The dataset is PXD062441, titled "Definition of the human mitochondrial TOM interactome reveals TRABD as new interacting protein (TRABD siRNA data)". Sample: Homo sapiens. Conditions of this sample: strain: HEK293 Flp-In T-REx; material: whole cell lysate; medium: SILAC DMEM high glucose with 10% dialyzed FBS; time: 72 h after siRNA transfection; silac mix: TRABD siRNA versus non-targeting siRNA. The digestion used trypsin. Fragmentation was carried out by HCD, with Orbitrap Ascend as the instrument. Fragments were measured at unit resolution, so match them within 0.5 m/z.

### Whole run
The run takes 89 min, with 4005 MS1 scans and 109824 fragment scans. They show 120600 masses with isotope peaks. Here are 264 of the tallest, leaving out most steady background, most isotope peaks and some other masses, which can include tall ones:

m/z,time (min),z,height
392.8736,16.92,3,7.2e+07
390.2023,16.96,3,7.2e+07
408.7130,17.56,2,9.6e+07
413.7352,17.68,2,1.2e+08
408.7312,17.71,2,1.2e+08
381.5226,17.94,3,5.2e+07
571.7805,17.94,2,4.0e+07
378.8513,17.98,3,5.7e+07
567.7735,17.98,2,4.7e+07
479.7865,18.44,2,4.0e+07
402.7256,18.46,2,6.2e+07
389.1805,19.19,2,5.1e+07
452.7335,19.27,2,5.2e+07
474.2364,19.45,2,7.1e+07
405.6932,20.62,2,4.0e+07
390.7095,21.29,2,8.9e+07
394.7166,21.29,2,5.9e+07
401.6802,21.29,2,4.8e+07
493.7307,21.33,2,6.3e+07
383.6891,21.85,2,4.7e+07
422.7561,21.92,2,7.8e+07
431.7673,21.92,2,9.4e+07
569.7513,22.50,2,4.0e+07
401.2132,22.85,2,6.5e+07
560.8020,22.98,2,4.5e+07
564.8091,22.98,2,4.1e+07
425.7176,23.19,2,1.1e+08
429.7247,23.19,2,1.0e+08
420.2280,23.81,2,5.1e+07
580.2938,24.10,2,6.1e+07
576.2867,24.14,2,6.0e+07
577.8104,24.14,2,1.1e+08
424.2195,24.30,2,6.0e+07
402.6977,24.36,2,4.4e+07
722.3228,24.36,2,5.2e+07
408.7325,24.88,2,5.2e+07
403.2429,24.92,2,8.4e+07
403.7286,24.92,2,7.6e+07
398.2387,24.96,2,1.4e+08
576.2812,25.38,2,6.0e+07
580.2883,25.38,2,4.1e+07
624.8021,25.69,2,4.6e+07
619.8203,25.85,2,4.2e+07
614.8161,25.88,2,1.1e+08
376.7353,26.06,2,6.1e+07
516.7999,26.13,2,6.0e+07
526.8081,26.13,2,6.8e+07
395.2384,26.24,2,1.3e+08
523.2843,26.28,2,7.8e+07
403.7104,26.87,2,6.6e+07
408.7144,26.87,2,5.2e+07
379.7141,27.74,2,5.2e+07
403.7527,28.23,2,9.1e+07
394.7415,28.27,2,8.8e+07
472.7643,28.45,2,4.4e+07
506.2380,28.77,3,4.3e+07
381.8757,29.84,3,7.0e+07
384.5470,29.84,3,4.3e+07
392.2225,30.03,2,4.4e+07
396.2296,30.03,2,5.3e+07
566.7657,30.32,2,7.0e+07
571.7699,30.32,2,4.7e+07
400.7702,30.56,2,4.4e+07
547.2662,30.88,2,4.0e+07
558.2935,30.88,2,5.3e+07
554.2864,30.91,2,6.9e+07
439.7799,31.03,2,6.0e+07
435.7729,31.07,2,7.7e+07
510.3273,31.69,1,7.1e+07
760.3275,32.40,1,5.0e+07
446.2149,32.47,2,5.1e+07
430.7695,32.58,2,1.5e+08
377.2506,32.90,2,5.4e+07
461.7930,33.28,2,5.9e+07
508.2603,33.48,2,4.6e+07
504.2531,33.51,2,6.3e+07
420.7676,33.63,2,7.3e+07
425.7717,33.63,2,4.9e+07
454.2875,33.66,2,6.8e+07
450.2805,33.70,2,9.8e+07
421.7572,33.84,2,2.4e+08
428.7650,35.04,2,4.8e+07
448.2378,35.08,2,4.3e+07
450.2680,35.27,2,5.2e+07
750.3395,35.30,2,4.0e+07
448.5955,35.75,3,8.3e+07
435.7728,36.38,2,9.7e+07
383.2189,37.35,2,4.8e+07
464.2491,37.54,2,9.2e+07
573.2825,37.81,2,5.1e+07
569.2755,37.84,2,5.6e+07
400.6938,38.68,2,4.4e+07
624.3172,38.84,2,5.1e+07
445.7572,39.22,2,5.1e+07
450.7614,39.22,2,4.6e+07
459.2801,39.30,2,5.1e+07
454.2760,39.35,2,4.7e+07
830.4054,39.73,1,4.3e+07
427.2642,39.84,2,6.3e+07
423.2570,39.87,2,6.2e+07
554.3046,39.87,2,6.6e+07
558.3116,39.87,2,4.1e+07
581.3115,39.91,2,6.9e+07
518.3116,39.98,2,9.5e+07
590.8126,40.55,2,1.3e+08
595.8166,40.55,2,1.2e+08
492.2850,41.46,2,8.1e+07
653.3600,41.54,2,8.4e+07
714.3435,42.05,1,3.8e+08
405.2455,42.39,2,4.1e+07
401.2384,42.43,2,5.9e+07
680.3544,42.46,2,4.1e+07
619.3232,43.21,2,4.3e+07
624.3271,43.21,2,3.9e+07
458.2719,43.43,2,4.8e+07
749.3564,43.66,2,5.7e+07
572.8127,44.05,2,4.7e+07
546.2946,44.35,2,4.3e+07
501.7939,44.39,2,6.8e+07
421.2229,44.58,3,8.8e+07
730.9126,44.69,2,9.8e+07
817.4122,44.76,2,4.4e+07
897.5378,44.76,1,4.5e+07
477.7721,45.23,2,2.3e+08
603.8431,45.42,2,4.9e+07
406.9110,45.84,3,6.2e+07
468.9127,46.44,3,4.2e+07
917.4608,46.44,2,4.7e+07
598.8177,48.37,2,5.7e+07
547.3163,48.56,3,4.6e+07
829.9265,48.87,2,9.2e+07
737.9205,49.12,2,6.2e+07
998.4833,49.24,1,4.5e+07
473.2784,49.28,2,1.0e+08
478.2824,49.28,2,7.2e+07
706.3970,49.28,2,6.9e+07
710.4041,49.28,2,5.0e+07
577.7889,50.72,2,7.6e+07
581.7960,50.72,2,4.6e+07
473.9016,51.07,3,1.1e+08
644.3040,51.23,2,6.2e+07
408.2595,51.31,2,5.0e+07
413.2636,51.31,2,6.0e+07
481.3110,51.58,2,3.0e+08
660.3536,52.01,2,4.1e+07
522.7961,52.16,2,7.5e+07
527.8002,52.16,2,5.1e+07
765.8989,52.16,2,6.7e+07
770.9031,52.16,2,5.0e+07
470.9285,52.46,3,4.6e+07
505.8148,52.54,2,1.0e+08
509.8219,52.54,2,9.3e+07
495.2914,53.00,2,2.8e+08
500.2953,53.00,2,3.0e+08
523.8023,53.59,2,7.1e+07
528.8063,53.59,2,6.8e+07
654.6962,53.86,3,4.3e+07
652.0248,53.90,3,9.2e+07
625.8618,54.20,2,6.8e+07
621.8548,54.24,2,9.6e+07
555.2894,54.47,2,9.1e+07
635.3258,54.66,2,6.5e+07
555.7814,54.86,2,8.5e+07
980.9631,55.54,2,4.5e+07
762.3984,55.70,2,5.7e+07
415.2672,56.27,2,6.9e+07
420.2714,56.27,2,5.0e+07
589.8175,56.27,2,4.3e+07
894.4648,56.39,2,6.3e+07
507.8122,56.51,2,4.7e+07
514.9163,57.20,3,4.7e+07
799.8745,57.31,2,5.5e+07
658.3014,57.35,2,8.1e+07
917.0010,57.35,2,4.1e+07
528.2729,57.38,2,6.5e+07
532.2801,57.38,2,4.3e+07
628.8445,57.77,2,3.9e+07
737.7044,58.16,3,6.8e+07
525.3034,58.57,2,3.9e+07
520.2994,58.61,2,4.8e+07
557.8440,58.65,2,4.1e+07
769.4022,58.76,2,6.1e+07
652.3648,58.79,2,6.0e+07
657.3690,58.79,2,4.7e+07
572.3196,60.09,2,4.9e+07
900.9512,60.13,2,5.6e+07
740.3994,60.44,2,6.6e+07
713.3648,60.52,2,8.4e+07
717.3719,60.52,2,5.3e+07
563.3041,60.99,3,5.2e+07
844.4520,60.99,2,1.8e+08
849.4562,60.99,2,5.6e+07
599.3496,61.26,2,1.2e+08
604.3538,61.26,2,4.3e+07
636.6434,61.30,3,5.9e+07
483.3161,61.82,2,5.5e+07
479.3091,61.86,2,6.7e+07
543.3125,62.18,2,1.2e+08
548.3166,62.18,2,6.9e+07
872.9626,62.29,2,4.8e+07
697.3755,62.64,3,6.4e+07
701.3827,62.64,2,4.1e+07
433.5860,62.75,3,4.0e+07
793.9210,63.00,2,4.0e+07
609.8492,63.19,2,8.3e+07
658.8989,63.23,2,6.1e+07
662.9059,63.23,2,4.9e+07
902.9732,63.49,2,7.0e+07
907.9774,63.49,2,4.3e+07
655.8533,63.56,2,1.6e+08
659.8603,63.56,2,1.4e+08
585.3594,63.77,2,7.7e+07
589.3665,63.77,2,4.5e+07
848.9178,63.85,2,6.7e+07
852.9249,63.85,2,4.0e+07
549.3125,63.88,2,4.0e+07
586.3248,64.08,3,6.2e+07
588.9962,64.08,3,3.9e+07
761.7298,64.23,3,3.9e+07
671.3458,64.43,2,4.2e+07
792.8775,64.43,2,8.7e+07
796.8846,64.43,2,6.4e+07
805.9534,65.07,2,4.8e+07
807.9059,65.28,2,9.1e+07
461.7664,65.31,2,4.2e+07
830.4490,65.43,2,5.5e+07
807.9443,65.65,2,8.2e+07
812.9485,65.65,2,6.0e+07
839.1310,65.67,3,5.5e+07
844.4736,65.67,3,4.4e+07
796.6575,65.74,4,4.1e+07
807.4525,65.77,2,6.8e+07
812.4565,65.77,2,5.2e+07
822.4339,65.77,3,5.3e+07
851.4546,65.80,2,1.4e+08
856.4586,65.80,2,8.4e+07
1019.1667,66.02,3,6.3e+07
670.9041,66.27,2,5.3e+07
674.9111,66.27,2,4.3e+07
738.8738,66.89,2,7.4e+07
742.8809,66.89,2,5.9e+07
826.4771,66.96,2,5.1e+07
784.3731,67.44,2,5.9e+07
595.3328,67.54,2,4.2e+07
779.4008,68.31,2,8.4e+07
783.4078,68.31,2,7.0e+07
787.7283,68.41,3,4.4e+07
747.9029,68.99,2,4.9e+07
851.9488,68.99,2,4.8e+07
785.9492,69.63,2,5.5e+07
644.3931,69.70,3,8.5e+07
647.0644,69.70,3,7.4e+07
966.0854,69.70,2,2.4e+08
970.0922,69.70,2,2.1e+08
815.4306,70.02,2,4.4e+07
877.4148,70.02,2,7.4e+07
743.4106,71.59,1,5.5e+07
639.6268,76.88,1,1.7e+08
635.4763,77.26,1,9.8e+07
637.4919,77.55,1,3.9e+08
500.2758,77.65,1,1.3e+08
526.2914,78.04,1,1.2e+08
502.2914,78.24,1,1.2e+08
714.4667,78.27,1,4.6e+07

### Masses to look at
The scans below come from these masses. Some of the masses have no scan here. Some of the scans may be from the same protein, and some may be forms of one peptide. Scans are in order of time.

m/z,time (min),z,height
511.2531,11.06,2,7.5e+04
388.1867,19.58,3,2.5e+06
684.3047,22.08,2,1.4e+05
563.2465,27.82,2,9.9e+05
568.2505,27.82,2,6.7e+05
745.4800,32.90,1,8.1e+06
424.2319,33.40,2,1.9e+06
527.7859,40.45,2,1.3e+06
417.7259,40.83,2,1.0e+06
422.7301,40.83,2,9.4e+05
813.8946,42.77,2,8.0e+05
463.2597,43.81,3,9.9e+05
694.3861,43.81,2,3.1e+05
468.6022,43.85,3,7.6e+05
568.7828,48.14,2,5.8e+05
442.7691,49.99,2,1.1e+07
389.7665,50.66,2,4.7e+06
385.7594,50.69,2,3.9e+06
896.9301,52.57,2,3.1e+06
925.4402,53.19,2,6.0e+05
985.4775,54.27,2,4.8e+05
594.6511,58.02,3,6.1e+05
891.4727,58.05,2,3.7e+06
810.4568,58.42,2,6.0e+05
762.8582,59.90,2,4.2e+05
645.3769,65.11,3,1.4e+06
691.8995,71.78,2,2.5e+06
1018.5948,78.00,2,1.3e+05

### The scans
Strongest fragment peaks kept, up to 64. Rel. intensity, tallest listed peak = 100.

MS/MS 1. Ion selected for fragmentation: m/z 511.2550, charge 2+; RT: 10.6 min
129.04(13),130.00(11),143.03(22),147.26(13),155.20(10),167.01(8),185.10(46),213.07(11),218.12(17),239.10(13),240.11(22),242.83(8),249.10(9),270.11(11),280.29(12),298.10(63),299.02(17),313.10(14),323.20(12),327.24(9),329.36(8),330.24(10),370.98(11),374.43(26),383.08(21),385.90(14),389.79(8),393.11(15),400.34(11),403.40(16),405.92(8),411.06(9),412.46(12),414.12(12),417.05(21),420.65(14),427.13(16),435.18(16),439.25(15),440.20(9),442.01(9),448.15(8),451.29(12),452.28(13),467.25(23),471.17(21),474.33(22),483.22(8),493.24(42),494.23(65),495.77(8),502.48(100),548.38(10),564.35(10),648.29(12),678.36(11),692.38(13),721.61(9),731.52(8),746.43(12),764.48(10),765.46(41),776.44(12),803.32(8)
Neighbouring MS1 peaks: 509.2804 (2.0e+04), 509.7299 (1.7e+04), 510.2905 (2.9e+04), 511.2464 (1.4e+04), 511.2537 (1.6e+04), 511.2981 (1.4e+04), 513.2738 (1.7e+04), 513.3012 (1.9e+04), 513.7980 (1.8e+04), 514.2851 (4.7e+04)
Annotation: 185.10 y1 +R(+10.01), 298.10 y2 +L, 435.18 y3 +H, 564.35 y4 +E, 678.36 y5 +N, 765.46 y6 +S, 167.01 y1-18, 239.10 b2-18, 240.11 b2-17, 502.48 p-18(2+)
Likeliest peptide: QQSNEHLR(+10.01) [confident]

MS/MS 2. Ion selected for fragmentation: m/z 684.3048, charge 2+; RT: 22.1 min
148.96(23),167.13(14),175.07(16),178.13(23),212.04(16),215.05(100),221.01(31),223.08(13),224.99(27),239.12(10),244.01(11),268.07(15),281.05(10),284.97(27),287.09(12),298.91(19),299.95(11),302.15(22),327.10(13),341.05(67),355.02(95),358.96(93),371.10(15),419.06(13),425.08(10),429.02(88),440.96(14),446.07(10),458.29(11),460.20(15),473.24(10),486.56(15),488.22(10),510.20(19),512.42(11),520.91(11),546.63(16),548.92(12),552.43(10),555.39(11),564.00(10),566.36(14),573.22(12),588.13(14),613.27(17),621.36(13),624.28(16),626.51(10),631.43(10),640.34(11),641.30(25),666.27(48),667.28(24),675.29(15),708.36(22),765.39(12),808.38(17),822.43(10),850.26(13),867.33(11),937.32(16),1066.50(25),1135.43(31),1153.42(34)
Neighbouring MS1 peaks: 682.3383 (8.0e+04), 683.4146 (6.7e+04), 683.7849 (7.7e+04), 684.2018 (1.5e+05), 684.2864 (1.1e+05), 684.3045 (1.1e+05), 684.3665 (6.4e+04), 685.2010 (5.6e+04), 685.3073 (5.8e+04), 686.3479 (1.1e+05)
Annotation: 215.05 y2 +PV, 302.15 y3 +S, 446.07 b5, 808.38 b8 +PK(+8.01)E, 937.32 b9 +E, 1066.50 b10 +E, 1153.42 b11 +S, 371.10 b4-18, 1135.43 b11-18, 675.29 p-18(2+)
Likeliest peptide: DTDGGPK(+8.01)EEESPV [confident]

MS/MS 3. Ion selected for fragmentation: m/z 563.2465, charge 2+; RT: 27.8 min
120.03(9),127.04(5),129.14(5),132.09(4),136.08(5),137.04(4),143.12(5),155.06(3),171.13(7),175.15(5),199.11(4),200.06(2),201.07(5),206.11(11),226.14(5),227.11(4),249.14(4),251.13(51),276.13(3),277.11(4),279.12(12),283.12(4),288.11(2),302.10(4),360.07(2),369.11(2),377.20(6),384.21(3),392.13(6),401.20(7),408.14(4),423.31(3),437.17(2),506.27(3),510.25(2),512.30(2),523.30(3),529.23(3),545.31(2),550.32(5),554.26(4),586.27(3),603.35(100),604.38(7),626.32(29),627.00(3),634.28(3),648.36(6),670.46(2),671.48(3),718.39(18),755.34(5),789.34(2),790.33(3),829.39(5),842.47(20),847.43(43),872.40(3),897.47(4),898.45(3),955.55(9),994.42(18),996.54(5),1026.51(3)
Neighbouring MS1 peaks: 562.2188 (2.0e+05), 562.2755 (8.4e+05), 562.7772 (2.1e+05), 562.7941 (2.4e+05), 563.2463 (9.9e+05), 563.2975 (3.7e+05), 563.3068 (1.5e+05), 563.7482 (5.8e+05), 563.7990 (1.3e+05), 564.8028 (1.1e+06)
Annotation: 175.15 y1 +R, 276.13 y2 +T, 377.20 y3 +T, 506.27 y4 +E, 603.35 y5 +P, 718.39 y6 +D, 847.43 y7 +E, 994.42 y8 +F, 279.12 b2 +MF, 408.14 b3 +E, 523.30 b4 +D, 586.27 y5-17, 829.39 y7-18, 251.13 a2, 120.03 imm(F), 604.38 y5 M+1
Likeliest peptide: MFEDPETTR [confident]

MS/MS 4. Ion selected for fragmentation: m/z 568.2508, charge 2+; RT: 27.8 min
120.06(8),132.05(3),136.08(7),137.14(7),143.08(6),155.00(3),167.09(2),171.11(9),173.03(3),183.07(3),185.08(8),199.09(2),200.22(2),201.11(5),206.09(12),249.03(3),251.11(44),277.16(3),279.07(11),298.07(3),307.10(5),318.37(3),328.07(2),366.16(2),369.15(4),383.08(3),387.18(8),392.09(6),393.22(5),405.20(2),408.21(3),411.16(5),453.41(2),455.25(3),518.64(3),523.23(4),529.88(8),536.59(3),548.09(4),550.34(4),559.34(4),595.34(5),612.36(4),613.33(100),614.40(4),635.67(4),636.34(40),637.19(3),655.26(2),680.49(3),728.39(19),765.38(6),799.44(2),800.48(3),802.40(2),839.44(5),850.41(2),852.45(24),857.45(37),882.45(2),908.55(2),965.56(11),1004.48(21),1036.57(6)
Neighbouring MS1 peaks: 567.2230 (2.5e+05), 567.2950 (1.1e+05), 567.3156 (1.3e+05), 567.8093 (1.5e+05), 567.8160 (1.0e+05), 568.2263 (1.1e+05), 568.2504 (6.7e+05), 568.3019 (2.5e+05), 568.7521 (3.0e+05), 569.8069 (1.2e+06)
Against scan 3, the neutral mass is about 10.01 Da heavier. Shared peaks include scan 3's b2, b3 and b4. Shifted by that mass: scan 3's y1 to 185.08, y3 to 387.18, y5 to 613.33, y6 to 728.39, y7 to 857.45.
Annotation: 185.08 y1 +R(+10.01), 387.18 y3 +TT, 613.33 y5 +PE, 728.39 y6 +D, 857.45 y7 +E, 1004.48 y8 +F, 279.07 b2 +MF, 408.21 b3 +E, 523.23 b4 +D, 850.41 b7 +PET, 167.09 y1-18, 369.15 y3-18, 595.34 y5-18, 839.44 y7-18, 251.11 a2, 120.06 imm(F), 614.40 y5 M+1
Likeliest peptide: MFEDPETTR(+10.01) [confident]

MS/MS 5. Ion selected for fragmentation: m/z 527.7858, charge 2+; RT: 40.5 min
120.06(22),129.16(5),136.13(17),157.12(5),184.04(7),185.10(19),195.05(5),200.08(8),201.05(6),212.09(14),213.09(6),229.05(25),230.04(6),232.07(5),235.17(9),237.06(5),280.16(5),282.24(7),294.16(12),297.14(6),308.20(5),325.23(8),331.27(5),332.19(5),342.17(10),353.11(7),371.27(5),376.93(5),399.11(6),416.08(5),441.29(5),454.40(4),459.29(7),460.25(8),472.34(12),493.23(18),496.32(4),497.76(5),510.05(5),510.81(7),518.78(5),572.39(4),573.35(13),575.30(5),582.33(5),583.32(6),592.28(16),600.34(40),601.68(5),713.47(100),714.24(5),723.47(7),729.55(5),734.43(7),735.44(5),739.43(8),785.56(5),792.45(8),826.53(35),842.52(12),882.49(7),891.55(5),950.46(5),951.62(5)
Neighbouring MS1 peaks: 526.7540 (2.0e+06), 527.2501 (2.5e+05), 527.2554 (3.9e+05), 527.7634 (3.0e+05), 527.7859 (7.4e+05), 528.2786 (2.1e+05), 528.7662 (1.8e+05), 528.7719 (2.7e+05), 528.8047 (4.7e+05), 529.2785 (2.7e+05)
Annotation: 185.10 y1 +R(+10.01), 371.27 y2 +W, 472.34 y3 +T, 600.34 y4 +Q, 713.47 y5 +I, 826.53 y6 +I, 229.05 b2 +NN, 342.17 b3 +I, 582.33 y4-18, 212.09 b2-17, 325.23 b3-17, 842.52 a7
Likeliest peptide: NNIIQTWR(+10.01) [confident]

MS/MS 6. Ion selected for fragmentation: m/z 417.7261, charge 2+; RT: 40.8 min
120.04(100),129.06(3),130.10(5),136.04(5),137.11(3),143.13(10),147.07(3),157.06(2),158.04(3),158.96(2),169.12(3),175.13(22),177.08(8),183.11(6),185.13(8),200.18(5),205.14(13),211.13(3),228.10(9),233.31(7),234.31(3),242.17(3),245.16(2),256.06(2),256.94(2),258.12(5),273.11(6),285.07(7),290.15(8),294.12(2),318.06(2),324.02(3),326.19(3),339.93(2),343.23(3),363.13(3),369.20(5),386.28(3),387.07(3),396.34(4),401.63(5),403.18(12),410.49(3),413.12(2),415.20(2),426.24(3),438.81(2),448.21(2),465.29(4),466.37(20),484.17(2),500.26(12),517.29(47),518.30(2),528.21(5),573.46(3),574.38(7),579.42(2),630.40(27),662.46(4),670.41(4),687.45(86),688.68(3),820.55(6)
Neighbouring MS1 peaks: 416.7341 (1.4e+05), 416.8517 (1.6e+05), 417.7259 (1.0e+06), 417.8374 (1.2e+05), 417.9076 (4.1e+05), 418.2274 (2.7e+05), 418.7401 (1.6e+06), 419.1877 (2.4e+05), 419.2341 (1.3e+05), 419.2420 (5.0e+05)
Annotation: 175.13 y1 +R, 403.18 y3 +ID, 517.29 y4 +N, 630.40 y5 +L, 687.45 y6 +G, 205.14 b2 +FG, 273.11 y2-17, 500.26 y4-17, 670.41 y6-17, 415.20 b4-17, 177.08 a2, 518.30 y4 M+1
Likeliest peptide: FGLNIDR [confident]

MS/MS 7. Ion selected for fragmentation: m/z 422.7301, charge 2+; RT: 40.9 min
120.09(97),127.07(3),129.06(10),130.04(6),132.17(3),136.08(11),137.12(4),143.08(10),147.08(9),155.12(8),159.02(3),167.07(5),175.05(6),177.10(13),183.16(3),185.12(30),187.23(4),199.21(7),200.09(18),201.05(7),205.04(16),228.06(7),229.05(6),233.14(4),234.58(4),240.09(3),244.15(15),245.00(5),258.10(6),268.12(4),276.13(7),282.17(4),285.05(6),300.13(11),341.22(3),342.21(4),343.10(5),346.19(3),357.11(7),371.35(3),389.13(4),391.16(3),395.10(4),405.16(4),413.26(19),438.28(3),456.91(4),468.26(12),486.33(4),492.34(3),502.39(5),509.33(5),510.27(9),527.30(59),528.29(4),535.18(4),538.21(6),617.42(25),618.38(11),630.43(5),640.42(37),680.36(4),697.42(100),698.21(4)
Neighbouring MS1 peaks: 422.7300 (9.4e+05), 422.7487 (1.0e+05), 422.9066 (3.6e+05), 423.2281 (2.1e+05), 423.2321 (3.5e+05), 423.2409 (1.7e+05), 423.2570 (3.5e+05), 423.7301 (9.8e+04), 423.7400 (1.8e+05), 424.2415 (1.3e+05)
Compared with scan 6, this peptide measures about 10.01 Da heavier. Recurring here: that scan's b2. Shifted by that mass: scan 6's y1 to 185.12, y3 to 413.26, y4 to 527.30, y5 to 640.42, y6 to 697.42.
Annotation: 185.12 y1 +R(+10.01), 300.13 y2 +D, 413.26 y3 +I, 527.30 y4 +N, 640.42 y5 +L, 697.42 y6 +G, 205.04 b2 +FG, 282.17 y2-18, 509.33 y4-18, 510.27 y4-17, 680.36 y6-17, 177.10 a2
Likeliest peptide: FGLNIDR(+10.01) [confident]

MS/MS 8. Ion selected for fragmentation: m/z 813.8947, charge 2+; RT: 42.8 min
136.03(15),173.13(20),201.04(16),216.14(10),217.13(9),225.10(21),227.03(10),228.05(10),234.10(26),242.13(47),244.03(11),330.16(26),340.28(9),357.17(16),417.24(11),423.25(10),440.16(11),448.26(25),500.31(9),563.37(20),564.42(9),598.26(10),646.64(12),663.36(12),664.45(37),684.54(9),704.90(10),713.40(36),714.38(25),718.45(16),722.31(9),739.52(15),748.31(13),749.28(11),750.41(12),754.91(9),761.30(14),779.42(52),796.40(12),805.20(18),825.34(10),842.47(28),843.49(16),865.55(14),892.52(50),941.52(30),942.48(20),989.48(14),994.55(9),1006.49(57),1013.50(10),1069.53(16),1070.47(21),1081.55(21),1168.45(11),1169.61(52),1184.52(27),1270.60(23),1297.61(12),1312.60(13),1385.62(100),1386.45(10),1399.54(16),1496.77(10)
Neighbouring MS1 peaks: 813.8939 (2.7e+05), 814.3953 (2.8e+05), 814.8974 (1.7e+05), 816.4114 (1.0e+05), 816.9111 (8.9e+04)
Annotation: 234.10 y2 +SK, 448.26 y4 +TI, 563.37 y5 +D, 664.45 y6 +T, 779.42 y7 +D, 892.52 y8 +L, 1006.49 y9 +N, 1169.61 y10 +Y, 1270.60 y11 +T, 1385.62 y12 +D, 242.13 b2 +LQ, 357.17 b3 +D, 216.14 y2-18, 330.16 y3-17, 989.48 y9-17, 225.10 b2-17, 340.28 b3-17, 440.16 b4-18, 136.03 imm(Y), 564.42 y5 M+1, 1386.45 y12 M+1
Likeliest peptide: LQDTYNLDTDTISK [confident]

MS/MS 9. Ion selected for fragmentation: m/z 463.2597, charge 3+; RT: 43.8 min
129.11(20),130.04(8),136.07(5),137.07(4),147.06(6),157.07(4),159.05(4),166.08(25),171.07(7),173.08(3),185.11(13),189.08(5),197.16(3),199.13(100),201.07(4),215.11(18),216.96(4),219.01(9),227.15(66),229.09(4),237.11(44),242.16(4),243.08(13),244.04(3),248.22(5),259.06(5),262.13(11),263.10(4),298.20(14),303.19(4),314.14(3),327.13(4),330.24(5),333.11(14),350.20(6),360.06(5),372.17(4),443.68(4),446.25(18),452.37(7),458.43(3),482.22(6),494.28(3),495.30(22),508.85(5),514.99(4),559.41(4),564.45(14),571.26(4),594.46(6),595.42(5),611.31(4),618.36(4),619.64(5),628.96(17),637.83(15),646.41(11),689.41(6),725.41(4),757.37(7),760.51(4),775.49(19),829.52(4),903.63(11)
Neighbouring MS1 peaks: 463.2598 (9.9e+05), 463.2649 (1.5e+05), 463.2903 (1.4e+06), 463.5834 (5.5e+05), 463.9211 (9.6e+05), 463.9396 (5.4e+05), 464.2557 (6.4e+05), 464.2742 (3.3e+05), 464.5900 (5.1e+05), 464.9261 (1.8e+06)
Annotation: 147.06 y1 +K, 262.13 y2 +D, 333.11 y3 +A, 446.25 y4 +L, 559.41 y5 +I, 646.41 y6 +S, 775.49 y7 +E, 903.63 y8 +K, 452.37 y8(2+), 508.85 y9(2+) +L, 637.83 y11(2+) +EE, 243.08 b2 +LE, 372.17 b3 +E, 829.52 b7, 129.11 y1-18, 757.37 y7-18, 628.96 y11-18(2+), 215.11 a2
Likeliest peptide: LEELKESILADK [confident]

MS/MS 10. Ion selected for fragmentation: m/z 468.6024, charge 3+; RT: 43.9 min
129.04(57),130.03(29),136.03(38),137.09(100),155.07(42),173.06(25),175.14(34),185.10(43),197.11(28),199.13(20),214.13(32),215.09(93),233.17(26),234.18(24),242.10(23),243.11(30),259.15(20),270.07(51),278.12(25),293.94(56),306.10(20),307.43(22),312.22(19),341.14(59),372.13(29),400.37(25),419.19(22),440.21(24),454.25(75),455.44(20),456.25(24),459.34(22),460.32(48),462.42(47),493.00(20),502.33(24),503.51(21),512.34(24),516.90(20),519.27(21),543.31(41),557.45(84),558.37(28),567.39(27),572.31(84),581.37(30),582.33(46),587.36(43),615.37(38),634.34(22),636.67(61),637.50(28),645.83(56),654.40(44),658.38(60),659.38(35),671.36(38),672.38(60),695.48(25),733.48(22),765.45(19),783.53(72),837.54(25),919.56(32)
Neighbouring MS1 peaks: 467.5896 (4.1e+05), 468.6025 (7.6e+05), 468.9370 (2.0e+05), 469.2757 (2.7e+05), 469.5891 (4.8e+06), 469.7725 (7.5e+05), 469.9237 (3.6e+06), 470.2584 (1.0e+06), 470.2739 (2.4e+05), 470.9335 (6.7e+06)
Relative to scan 9, the neutral mass is about 16.03 Da heavier. Shared peaks include scan 9's b2 and b3. Moved by the same mass, divided by the ion's charge: scan 9's y8 to 919.56, y8(2+) to 460.32, y9(2+) to 516.90, y11(2+) to 645.83.
Annotation: 155.07 y1 +K(+8.01), 270.07 y2 +D, 341.14 y3 +A, 454.25 y4 +L, 567.39 y5 +I, 654.40 y6 +S, 783.53 y7 +E, 919.56 y8 +K(+8.01), 460.32 y8(2+), 307.43 y8(3+), 516.90 y9(2+) +L, 581.37 y10(2+) +E, 645.83 y11(2+) +E, 243.11 b2 +LE, 372.13 b3 +E, 837.54 b7, 419.19 b7(2+), 137.09 y1-18, 215.09 a2, 455.44 y4 M+1
Likeliest peptide: LEELK(+8.01)ESILADK(+8.01) [confident]

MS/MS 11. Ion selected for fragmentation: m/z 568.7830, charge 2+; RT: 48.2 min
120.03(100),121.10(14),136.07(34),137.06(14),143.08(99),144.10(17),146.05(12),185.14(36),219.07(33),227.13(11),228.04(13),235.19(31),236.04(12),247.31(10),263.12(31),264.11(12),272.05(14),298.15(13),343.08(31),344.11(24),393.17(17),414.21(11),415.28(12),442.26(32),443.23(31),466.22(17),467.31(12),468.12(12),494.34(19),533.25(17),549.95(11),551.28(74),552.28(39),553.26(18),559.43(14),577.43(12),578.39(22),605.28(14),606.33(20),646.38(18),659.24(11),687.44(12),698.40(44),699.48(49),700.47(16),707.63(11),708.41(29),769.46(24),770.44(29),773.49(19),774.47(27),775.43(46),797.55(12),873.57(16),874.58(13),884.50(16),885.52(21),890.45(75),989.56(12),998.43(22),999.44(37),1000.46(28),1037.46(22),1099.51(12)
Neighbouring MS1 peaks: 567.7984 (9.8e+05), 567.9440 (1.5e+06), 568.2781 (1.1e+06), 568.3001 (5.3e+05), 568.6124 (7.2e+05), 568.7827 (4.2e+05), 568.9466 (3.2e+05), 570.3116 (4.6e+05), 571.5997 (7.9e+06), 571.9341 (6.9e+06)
Annotation: 185.14 y1 +R(+10.01), 559.43 y4 +LNF, 646.38 y5 +S, 775.43 y6 +E, 890.45 y7 +D, 1037.46 y8 +F, 247.31 b2 +VF, 578.39 b5 +DES, 219.07 a2, 120.03 imm(F)
Likeliest peptide: VFDESLNFR(+10.01) [confident]

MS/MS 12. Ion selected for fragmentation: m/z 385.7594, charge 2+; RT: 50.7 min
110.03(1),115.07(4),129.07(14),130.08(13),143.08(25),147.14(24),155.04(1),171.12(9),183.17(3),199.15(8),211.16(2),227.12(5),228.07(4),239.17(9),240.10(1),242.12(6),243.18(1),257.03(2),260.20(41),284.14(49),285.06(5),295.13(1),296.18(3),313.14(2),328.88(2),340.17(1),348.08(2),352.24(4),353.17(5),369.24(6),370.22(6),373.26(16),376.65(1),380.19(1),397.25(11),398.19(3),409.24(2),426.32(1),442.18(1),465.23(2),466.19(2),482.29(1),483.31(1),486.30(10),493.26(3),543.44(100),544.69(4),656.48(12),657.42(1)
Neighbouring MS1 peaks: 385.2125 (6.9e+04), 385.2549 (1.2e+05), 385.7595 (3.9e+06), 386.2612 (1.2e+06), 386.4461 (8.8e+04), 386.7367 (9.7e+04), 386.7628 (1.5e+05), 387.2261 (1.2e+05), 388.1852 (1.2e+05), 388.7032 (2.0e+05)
Annotation: 147.14 y1 +K, 260.20 y2 +L, 373.26 y3 +I, 486.30 y4 +L, 543.44 y5 +G, 656.48 y6 +L, 328.88 y6(2+), 115.07 b2 +GG, 129.07 y1-18, 242.12 y2-18, 493.26 b6-18, 657.42 y6 M+1
Likeliest peptide: GGLGLILK [confident]

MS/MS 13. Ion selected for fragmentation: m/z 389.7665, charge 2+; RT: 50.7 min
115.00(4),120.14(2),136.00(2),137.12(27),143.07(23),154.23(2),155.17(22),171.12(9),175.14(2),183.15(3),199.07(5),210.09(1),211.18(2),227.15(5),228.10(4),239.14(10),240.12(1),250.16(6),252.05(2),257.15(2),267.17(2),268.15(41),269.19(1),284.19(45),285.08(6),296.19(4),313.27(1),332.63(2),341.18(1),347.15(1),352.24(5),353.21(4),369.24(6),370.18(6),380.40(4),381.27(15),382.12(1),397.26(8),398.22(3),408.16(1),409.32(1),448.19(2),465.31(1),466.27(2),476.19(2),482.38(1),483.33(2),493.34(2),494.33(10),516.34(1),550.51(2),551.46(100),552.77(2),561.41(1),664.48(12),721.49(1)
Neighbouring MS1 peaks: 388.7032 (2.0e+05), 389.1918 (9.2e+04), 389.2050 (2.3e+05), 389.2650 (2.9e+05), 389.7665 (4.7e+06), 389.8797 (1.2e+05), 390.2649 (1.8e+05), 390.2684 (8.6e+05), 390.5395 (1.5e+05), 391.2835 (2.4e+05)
Relative to scan 12, the neutral mass is about 8.01 Da heavier. Recurring here: that scan's b2. Shifted by that mass: that scan's y1 to 155.17, y2 to 268.15, y3 to 381.27, y4 to 494.33, y5 to 551.46.
Annotation: 155.17 y1 +K(+8.01), 268.15 y2 +L, 381.27 y3 +I, 494.33 y4 +L, 551.46 y5 +G, 664.48 y6 +L, 332.63 y6(2+), 115.00 b2 +GG, 228.10 b3 +L, 285.08 b4 +G, 398.22 b5 +L, 137.12 y1-18, 250.16 y2-18, 370.18 a5, 382.12 y3 M+1
Likeliest peptide: GGLGLILK(+8.01) [confident]

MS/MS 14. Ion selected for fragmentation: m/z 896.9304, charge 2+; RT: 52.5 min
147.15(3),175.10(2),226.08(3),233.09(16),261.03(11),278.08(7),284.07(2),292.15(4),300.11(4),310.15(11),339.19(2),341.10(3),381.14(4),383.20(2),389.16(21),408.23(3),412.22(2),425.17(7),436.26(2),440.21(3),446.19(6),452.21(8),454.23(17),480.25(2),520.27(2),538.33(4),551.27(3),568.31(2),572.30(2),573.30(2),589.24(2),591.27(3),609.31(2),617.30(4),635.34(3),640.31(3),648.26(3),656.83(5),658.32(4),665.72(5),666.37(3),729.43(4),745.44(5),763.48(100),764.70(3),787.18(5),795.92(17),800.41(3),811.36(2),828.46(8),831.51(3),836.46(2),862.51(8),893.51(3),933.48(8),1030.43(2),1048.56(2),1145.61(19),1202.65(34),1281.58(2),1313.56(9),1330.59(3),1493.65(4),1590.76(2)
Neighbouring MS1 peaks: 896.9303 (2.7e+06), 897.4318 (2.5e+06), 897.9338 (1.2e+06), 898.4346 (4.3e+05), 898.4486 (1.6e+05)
Annotation: 147.15 y1 +K, 310.15 y2 +Y, 425.17 y3 +D, 538.33 y4 +L, 609.31 y5 +A, 666.37 y6 +G, 763.48 y7 +P, 862.51 y8 +V, 933.48 y9 +A, 1048.56 y10 +D, 1145.61 y11 +P, 1202.65 y12 +G, 1330.59 y13 +Q, 1493.65 y14 +Y, 1590.76 y15 +P, 795.92 y15(2+), 831.51 y16(2+) +A, 300.11 b3 +MAP, 591.27 b5 +YQ, 648.26 b6 +G, 1030.43 b10, 292.15 y2-18, 408.23 y3-17, 520.27 y4-18, 446.19 b4-17, 175.10 a2
Likeliest peptide: MAPYQGPDAVPGALDYK [confident]

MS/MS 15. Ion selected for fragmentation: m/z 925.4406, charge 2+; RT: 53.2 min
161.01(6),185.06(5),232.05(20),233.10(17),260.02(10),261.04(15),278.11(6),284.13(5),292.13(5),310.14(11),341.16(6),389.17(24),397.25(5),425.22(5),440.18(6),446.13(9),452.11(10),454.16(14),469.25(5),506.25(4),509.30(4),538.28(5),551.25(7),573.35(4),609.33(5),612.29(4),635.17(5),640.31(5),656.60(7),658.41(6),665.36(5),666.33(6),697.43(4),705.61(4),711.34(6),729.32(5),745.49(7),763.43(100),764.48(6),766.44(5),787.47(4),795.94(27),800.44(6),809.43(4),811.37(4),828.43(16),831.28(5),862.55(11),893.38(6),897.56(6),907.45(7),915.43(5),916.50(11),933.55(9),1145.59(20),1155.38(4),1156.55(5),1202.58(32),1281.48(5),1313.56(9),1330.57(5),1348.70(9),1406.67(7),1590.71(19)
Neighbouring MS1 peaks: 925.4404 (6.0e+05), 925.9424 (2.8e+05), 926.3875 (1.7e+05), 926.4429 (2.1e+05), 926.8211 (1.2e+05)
Compared with scan 14, this peptide measures about 57.02 Da heavier. Recurring here: scan 14's y7, y8, y9, y11, y12, y13, y15 and y15(2+).
Annotation: 310.14 y2 +YK, 425.22 y3 +D, 538.28 y4 +L, 609.33 y5 +A, 666.33 y6 +G, 763.43 y7 +P, 862.55 y8 +V, 933.55 y9 +A, 1145.59 y11 +PD, 573.35 y11(2+), 1202.58 y12 +G, 1330.57 y13 +Q, 1590.71 y15 +PY, 795.94 y15(2+), 260.02 b2 +(+57.02)-MA, 292.13 y2-18, 915.43 y9-18, 1313.56 y13-17, 161.01 a1, 232.05 a2, 1156.55 a11, 764.48 y7 M+1
Likeliest peptide: (+57.02)-MAPYQGPDAVPGALDYK [probable]

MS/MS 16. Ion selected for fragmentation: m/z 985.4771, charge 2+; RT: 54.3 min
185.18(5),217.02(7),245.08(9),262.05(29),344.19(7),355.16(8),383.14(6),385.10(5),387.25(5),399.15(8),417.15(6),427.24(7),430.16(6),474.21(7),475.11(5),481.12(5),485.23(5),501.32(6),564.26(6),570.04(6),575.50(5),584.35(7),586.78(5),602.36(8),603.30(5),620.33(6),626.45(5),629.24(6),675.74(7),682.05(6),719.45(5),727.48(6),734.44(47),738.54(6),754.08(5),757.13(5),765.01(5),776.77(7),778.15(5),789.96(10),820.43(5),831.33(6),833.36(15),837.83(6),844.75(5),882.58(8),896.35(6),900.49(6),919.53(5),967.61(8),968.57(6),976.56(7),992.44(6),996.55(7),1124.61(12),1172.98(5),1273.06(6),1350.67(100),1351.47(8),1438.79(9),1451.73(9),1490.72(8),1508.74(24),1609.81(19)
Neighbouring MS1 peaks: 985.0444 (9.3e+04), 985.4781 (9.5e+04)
Annotation: 185.18 y1 +R(+10.01), 387.25 y3 +TT, 474.21 y4 +S, 734.44 y6 +PY, 833.36 y7 +V, 996.55 y8 +Y, 1124.61 y9 +Q, 1350.67 y11 +PE, 1451.73 y12 +T, 1508.74 y13 +G, 1609.81 y14 +T, 262.05 b2 +FN, 1490.72 y13-18, 245.08 b2-17, 344.19 b3-17, 501.32 b5-18, 602.36 b6-18, 976.56 p-18(2+), 1351.47 y11 M+1
Likeliest peptide: FNVTGTPEQYVPYSTTR(+10.01) [confident]

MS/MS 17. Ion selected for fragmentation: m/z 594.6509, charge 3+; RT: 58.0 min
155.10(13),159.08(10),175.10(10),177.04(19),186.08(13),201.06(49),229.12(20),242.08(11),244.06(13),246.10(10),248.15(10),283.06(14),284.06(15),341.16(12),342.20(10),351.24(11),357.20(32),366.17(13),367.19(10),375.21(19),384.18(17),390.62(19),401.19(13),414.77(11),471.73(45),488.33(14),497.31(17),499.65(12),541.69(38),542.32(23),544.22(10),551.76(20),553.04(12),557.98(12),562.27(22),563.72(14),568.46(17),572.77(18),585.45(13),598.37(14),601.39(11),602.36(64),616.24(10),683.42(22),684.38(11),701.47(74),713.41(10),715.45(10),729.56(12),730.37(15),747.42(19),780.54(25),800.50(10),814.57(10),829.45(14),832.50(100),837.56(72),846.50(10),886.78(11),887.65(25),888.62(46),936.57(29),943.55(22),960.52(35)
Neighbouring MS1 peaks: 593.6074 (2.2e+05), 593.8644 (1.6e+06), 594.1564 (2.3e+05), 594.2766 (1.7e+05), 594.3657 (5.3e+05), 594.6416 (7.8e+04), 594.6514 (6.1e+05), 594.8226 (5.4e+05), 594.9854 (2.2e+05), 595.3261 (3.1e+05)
Annotation: 155.10 y1 +K(+8.01), 384.18 y3 +QT, 497.31 y4 +I, 683.42 y5 +W, 780.54 y6 +P, 837.56 y7 +G, 936.57 y8 +V, 562.27 b5, 747.42 b7 +AN, 846.50 b8 +V, 814.57 b15(2+), 730.37 b7-17, 414.77 b8-18(2+), 248.15 a2, 159.08 imm(W), 684.38 y5 M+1
Likeliest peptide: QFASQANVVGPWIQTK(+8.01) [confident]

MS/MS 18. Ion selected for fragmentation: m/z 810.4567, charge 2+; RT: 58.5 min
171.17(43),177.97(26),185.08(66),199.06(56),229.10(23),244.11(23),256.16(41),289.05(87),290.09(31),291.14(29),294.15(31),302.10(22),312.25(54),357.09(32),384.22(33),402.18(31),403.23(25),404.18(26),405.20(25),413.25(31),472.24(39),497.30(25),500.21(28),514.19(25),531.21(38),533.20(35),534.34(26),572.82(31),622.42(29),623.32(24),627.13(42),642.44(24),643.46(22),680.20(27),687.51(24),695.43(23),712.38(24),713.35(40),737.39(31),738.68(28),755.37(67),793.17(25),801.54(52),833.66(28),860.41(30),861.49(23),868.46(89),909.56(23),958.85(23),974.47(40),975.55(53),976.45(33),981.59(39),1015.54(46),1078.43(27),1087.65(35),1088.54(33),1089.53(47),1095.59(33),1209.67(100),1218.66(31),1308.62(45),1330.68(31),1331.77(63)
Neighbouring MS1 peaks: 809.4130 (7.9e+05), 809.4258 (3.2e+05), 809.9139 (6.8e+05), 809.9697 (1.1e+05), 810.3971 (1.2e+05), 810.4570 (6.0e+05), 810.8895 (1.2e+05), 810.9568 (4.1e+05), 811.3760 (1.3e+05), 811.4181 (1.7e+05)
Annotation: 185.08 y1 +R(+10.01), 755.37 y6, 868.46 y7 +L, 981.59 y8 +I, 1095.59 y9 +N, 1209.67 y10 +N, 1308.62 y11 +V, 199.06 b2 +VV, 312.25 b3 +L, 294.15 b3-18, 622.42 b6-17, 975.55 b9-18, 171.17 a2, 497.30 a5, 801.54 p-18(2+), 976.45 b9-18 M+1
Likeliest peptide: VVLVNNILQNAQER(+10.01) [confident]

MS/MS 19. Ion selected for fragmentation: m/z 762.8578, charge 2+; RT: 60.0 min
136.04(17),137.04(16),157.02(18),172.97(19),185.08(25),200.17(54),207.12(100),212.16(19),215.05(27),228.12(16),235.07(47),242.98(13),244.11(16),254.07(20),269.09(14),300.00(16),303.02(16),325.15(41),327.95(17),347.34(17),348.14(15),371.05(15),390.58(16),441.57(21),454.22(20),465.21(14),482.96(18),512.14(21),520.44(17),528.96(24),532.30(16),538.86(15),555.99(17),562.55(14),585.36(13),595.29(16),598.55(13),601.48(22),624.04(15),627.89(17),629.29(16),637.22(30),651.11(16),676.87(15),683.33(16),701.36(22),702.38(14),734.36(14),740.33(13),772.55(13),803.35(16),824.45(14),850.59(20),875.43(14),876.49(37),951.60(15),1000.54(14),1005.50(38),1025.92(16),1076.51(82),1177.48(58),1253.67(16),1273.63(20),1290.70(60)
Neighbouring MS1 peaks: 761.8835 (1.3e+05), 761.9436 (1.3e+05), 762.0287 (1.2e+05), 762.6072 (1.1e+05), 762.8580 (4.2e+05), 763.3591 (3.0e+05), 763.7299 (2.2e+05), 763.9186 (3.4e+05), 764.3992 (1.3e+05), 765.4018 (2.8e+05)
Annotation: 212.16 y2 +GK(+8.01), 325.15 y3 +L, 454.22 y4 +E, 601.48 y5 +F, 876.49 y7 +DC(+57.02), 1005.50 y8 +E, 1076.51 y9 +A, 538.86 y9(2+), 1177.48 y10 +T, 1290.70 y11 +L, 235.07 b2 +SF, 520.44 b5 +LTA, 1273.63 y11-17, 207.12 a2
Likeliest peptide: SFLTAEDC(+57.02)FELGK(+8.01) [confident]

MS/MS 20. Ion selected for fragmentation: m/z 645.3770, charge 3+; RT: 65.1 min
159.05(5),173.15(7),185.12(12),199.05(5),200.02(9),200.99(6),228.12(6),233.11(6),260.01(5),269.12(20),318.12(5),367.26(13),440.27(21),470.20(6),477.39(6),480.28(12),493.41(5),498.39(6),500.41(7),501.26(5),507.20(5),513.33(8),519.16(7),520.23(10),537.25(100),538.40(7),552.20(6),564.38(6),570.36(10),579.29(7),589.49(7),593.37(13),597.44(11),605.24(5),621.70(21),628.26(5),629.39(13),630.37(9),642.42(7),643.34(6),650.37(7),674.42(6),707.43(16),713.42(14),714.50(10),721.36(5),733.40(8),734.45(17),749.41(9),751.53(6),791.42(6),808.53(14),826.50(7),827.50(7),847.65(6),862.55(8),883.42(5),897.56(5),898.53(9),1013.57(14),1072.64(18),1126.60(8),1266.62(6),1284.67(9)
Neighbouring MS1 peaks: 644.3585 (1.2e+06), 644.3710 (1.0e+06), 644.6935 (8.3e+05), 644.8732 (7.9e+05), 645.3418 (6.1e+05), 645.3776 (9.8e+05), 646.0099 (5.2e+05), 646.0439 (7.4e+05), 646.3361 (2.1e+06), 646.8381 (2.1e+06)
Annotation: 733.40 y6, 367.26 y6(2+), 570.36 y14(3+), 470.20 b4, 734.45 b6 +YT, 480.28 b8(2+) +KP, 642.42 y11-18(2+), 537.25 y9(2+) or b9(2+), 862.55 y7 or b7, 1072.64 y9 or b9
Likeliest peptide: ILKDYTKPLEHPPVKR [probable]

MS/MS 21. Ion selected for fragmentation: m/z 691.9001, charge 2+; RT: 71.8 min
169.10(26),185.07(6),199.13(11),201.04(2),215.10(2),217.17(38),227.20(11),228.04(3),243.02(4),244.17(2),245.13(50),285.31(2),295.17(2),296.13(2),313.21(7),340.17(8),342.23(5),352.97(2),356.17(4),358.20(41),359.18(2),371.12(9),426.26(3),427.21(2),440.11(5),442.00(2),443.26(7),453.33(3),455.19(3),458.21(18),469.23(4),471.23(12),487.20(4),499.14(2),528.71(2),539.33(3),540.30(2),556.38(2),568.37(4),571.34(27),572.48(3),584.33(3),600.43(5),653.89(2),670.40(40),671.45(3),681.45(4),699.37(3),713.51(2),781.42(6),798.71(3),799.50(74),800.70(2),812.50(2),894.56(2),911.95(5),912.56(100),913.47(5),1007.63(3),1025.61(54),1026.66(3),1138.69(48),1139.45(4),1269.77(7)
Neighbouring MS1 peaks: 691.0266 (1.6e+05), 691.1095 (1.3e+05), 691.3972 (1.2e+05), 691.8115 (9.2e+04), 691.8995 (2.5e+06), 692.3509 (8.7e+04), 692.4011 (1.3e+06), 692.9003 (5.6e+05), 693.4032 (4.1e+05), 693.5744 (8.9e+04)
Annotation: 185.07 y1 +R(+10.01), 371.12 y3 +GE, 458.21 y4 +S, 571.34 y5 +I, 670.40 y6 +V, 799.50 y7 +E, 912.56 y8 +L, 1025.61 y9 +L, 1138.69 y10 +L, 1269.77 y11 +M, 245.13 b2 +LM, 358.20 b3 +L, 471.23 b4 +L, 584.33 b5 +L, 713.51 b6 +E, 812.50 b7 +V, 781.42 y7-18, 894.56 y8-18, 1007.63 y9-18, 227.20 b2-18, 340.17 b3-18, 453.33 b4-18, 217.17 a2, 443.26 a4, 556.38 a5, 359.18 b3 M+1, 572.48 y5 M+1, 671.45 y6 M+1, 913.47 y8 M+1, 1026.66 y9 M+1
Likeliest peptide: LMLLLEVISGER(+10.01) [confident]

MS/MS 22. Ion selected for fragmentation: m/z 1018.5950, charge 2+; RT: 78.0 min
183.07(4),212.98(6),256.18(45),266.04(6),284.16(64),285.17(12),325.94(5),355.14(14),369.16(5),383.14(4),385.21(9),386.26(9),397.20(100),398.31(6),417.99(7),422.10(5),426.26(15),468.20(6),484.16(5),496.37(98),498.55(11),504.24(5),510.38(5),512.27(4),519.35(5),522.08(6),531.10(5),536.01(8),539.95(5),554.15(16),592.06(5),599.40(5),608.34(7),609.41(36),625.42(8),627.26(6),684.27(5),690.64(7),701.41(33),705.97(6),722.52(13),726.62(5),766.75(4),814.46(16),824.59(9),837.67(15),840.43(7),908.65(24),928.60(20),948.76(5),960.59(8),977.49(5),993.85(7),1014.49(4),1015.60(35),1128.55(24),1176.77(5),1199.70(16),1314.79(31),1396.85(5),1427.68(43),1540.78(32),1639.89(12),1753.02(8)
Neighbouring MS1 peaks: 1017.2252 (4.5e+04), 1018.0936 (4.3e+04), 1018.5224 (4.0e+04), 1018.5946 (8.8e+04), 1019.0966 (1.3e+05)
Annotation: 701.41 y5, 1014.49 y8 +QNA, 256.18 b2 +RV, 355.14 b3 +V, 468.20 b4 +L, 908.65 b8, 426.26 y3-18, 684.27 y5-17
Likeliest peptide: RVVLVNNILQNAQERLR at M+1 [likely]

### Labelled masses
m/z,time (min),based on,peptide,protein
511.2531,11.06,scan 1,QQSNEHLR(+10.01),ACTN4
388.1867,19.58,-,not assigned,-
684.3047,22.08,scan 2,DTDGGPK(+8.01)EEESPV,SLC16A1
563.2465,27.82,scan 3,MFEDPETTR,EIF3E
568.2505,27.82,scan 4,MFEDPETTR(+10.01),EIF3E
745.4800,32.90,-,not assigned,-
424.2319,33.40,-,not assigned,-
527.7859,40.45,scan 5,NNIIQTWR(+10.01),GARS1
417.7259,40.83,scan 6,FGLNIDR,NDUFS5
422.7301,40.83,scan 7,FGLNIDR(+10.01),NDUFS5
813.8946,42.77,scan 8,LQDTYNLDTDTISK,P4HA1
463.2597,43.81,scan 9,LEELKESILADK,PSMD10
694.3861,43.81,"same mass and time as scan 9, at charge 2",LEELKESILADK,PSMD10
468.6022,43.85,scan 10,LEELK(+8.01)ESILADK(+8.01),PSMD10
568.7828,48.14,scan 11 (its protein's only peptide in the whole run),VFDESLNFR(+10.01),CEP170 (rests on one peptide)
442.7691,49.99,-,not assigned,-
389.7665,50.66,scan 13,GGLGLILK(+8.01),PSMD10
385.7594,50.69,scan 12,GGLGLILK,PSMD10
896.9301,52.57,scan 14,MAPYQGPDAVPGALDYK,ACTN4
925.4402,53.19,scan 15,(+57.02)-MAPYQGPDAVPGALDYK,ACTN4
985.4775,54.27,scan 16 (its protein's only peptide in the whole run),FNVTGTPEQYVPYSTTR(+10.01),NDUFA12 (rests on one peptide)
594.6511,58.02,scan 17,QFASQANVVGPWIQTK(+8.01),ACTN4
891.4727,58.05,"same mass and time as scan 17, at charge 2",QFASQANVVGPWIQTK(+8.01),ACTN4
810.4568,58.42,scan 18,VVLVNNILQNAQER(+10.01),SNAPIN
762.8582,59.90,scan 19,SFLTAEDC(+57.02)FELGK(+8.01),P4HA1
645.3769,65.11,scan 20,ILKDYTKPLEHPPVKR,TSEN2
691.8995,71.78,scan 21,LMLLLEVISGER(+10.01),ACTN4 (or a close relative)
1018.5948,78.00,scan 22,RVVLVNNILQNAQERLR at M+1 (uncertain),"SNAPIN, if the peptide is right"

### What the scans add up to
- Scans 1, 14, 15, 17 and 21: 4 peptides of Alpha-actinin-4 (ACTN4, O43707). These scans cover residues 84-95, 644-651, 653-668 and 883-899 of its 911 residues. 1 of the peptides could also come from a close relative.
- Scans 8 and 19: 2 peptides of Prolyl 4-hydroxylase subunit alpha-1 (P4HA1, P13674). These scans cover residues 137-150 and 160-172 of its 534 residues.
- Scans 9, 10, 12 and 13: 2 peptides of 26S proteasome non-ATPase regulatory subunit 10 (PSMD10, O75832). These scans cover residues 19-30 and 214-221 of its 226 residues.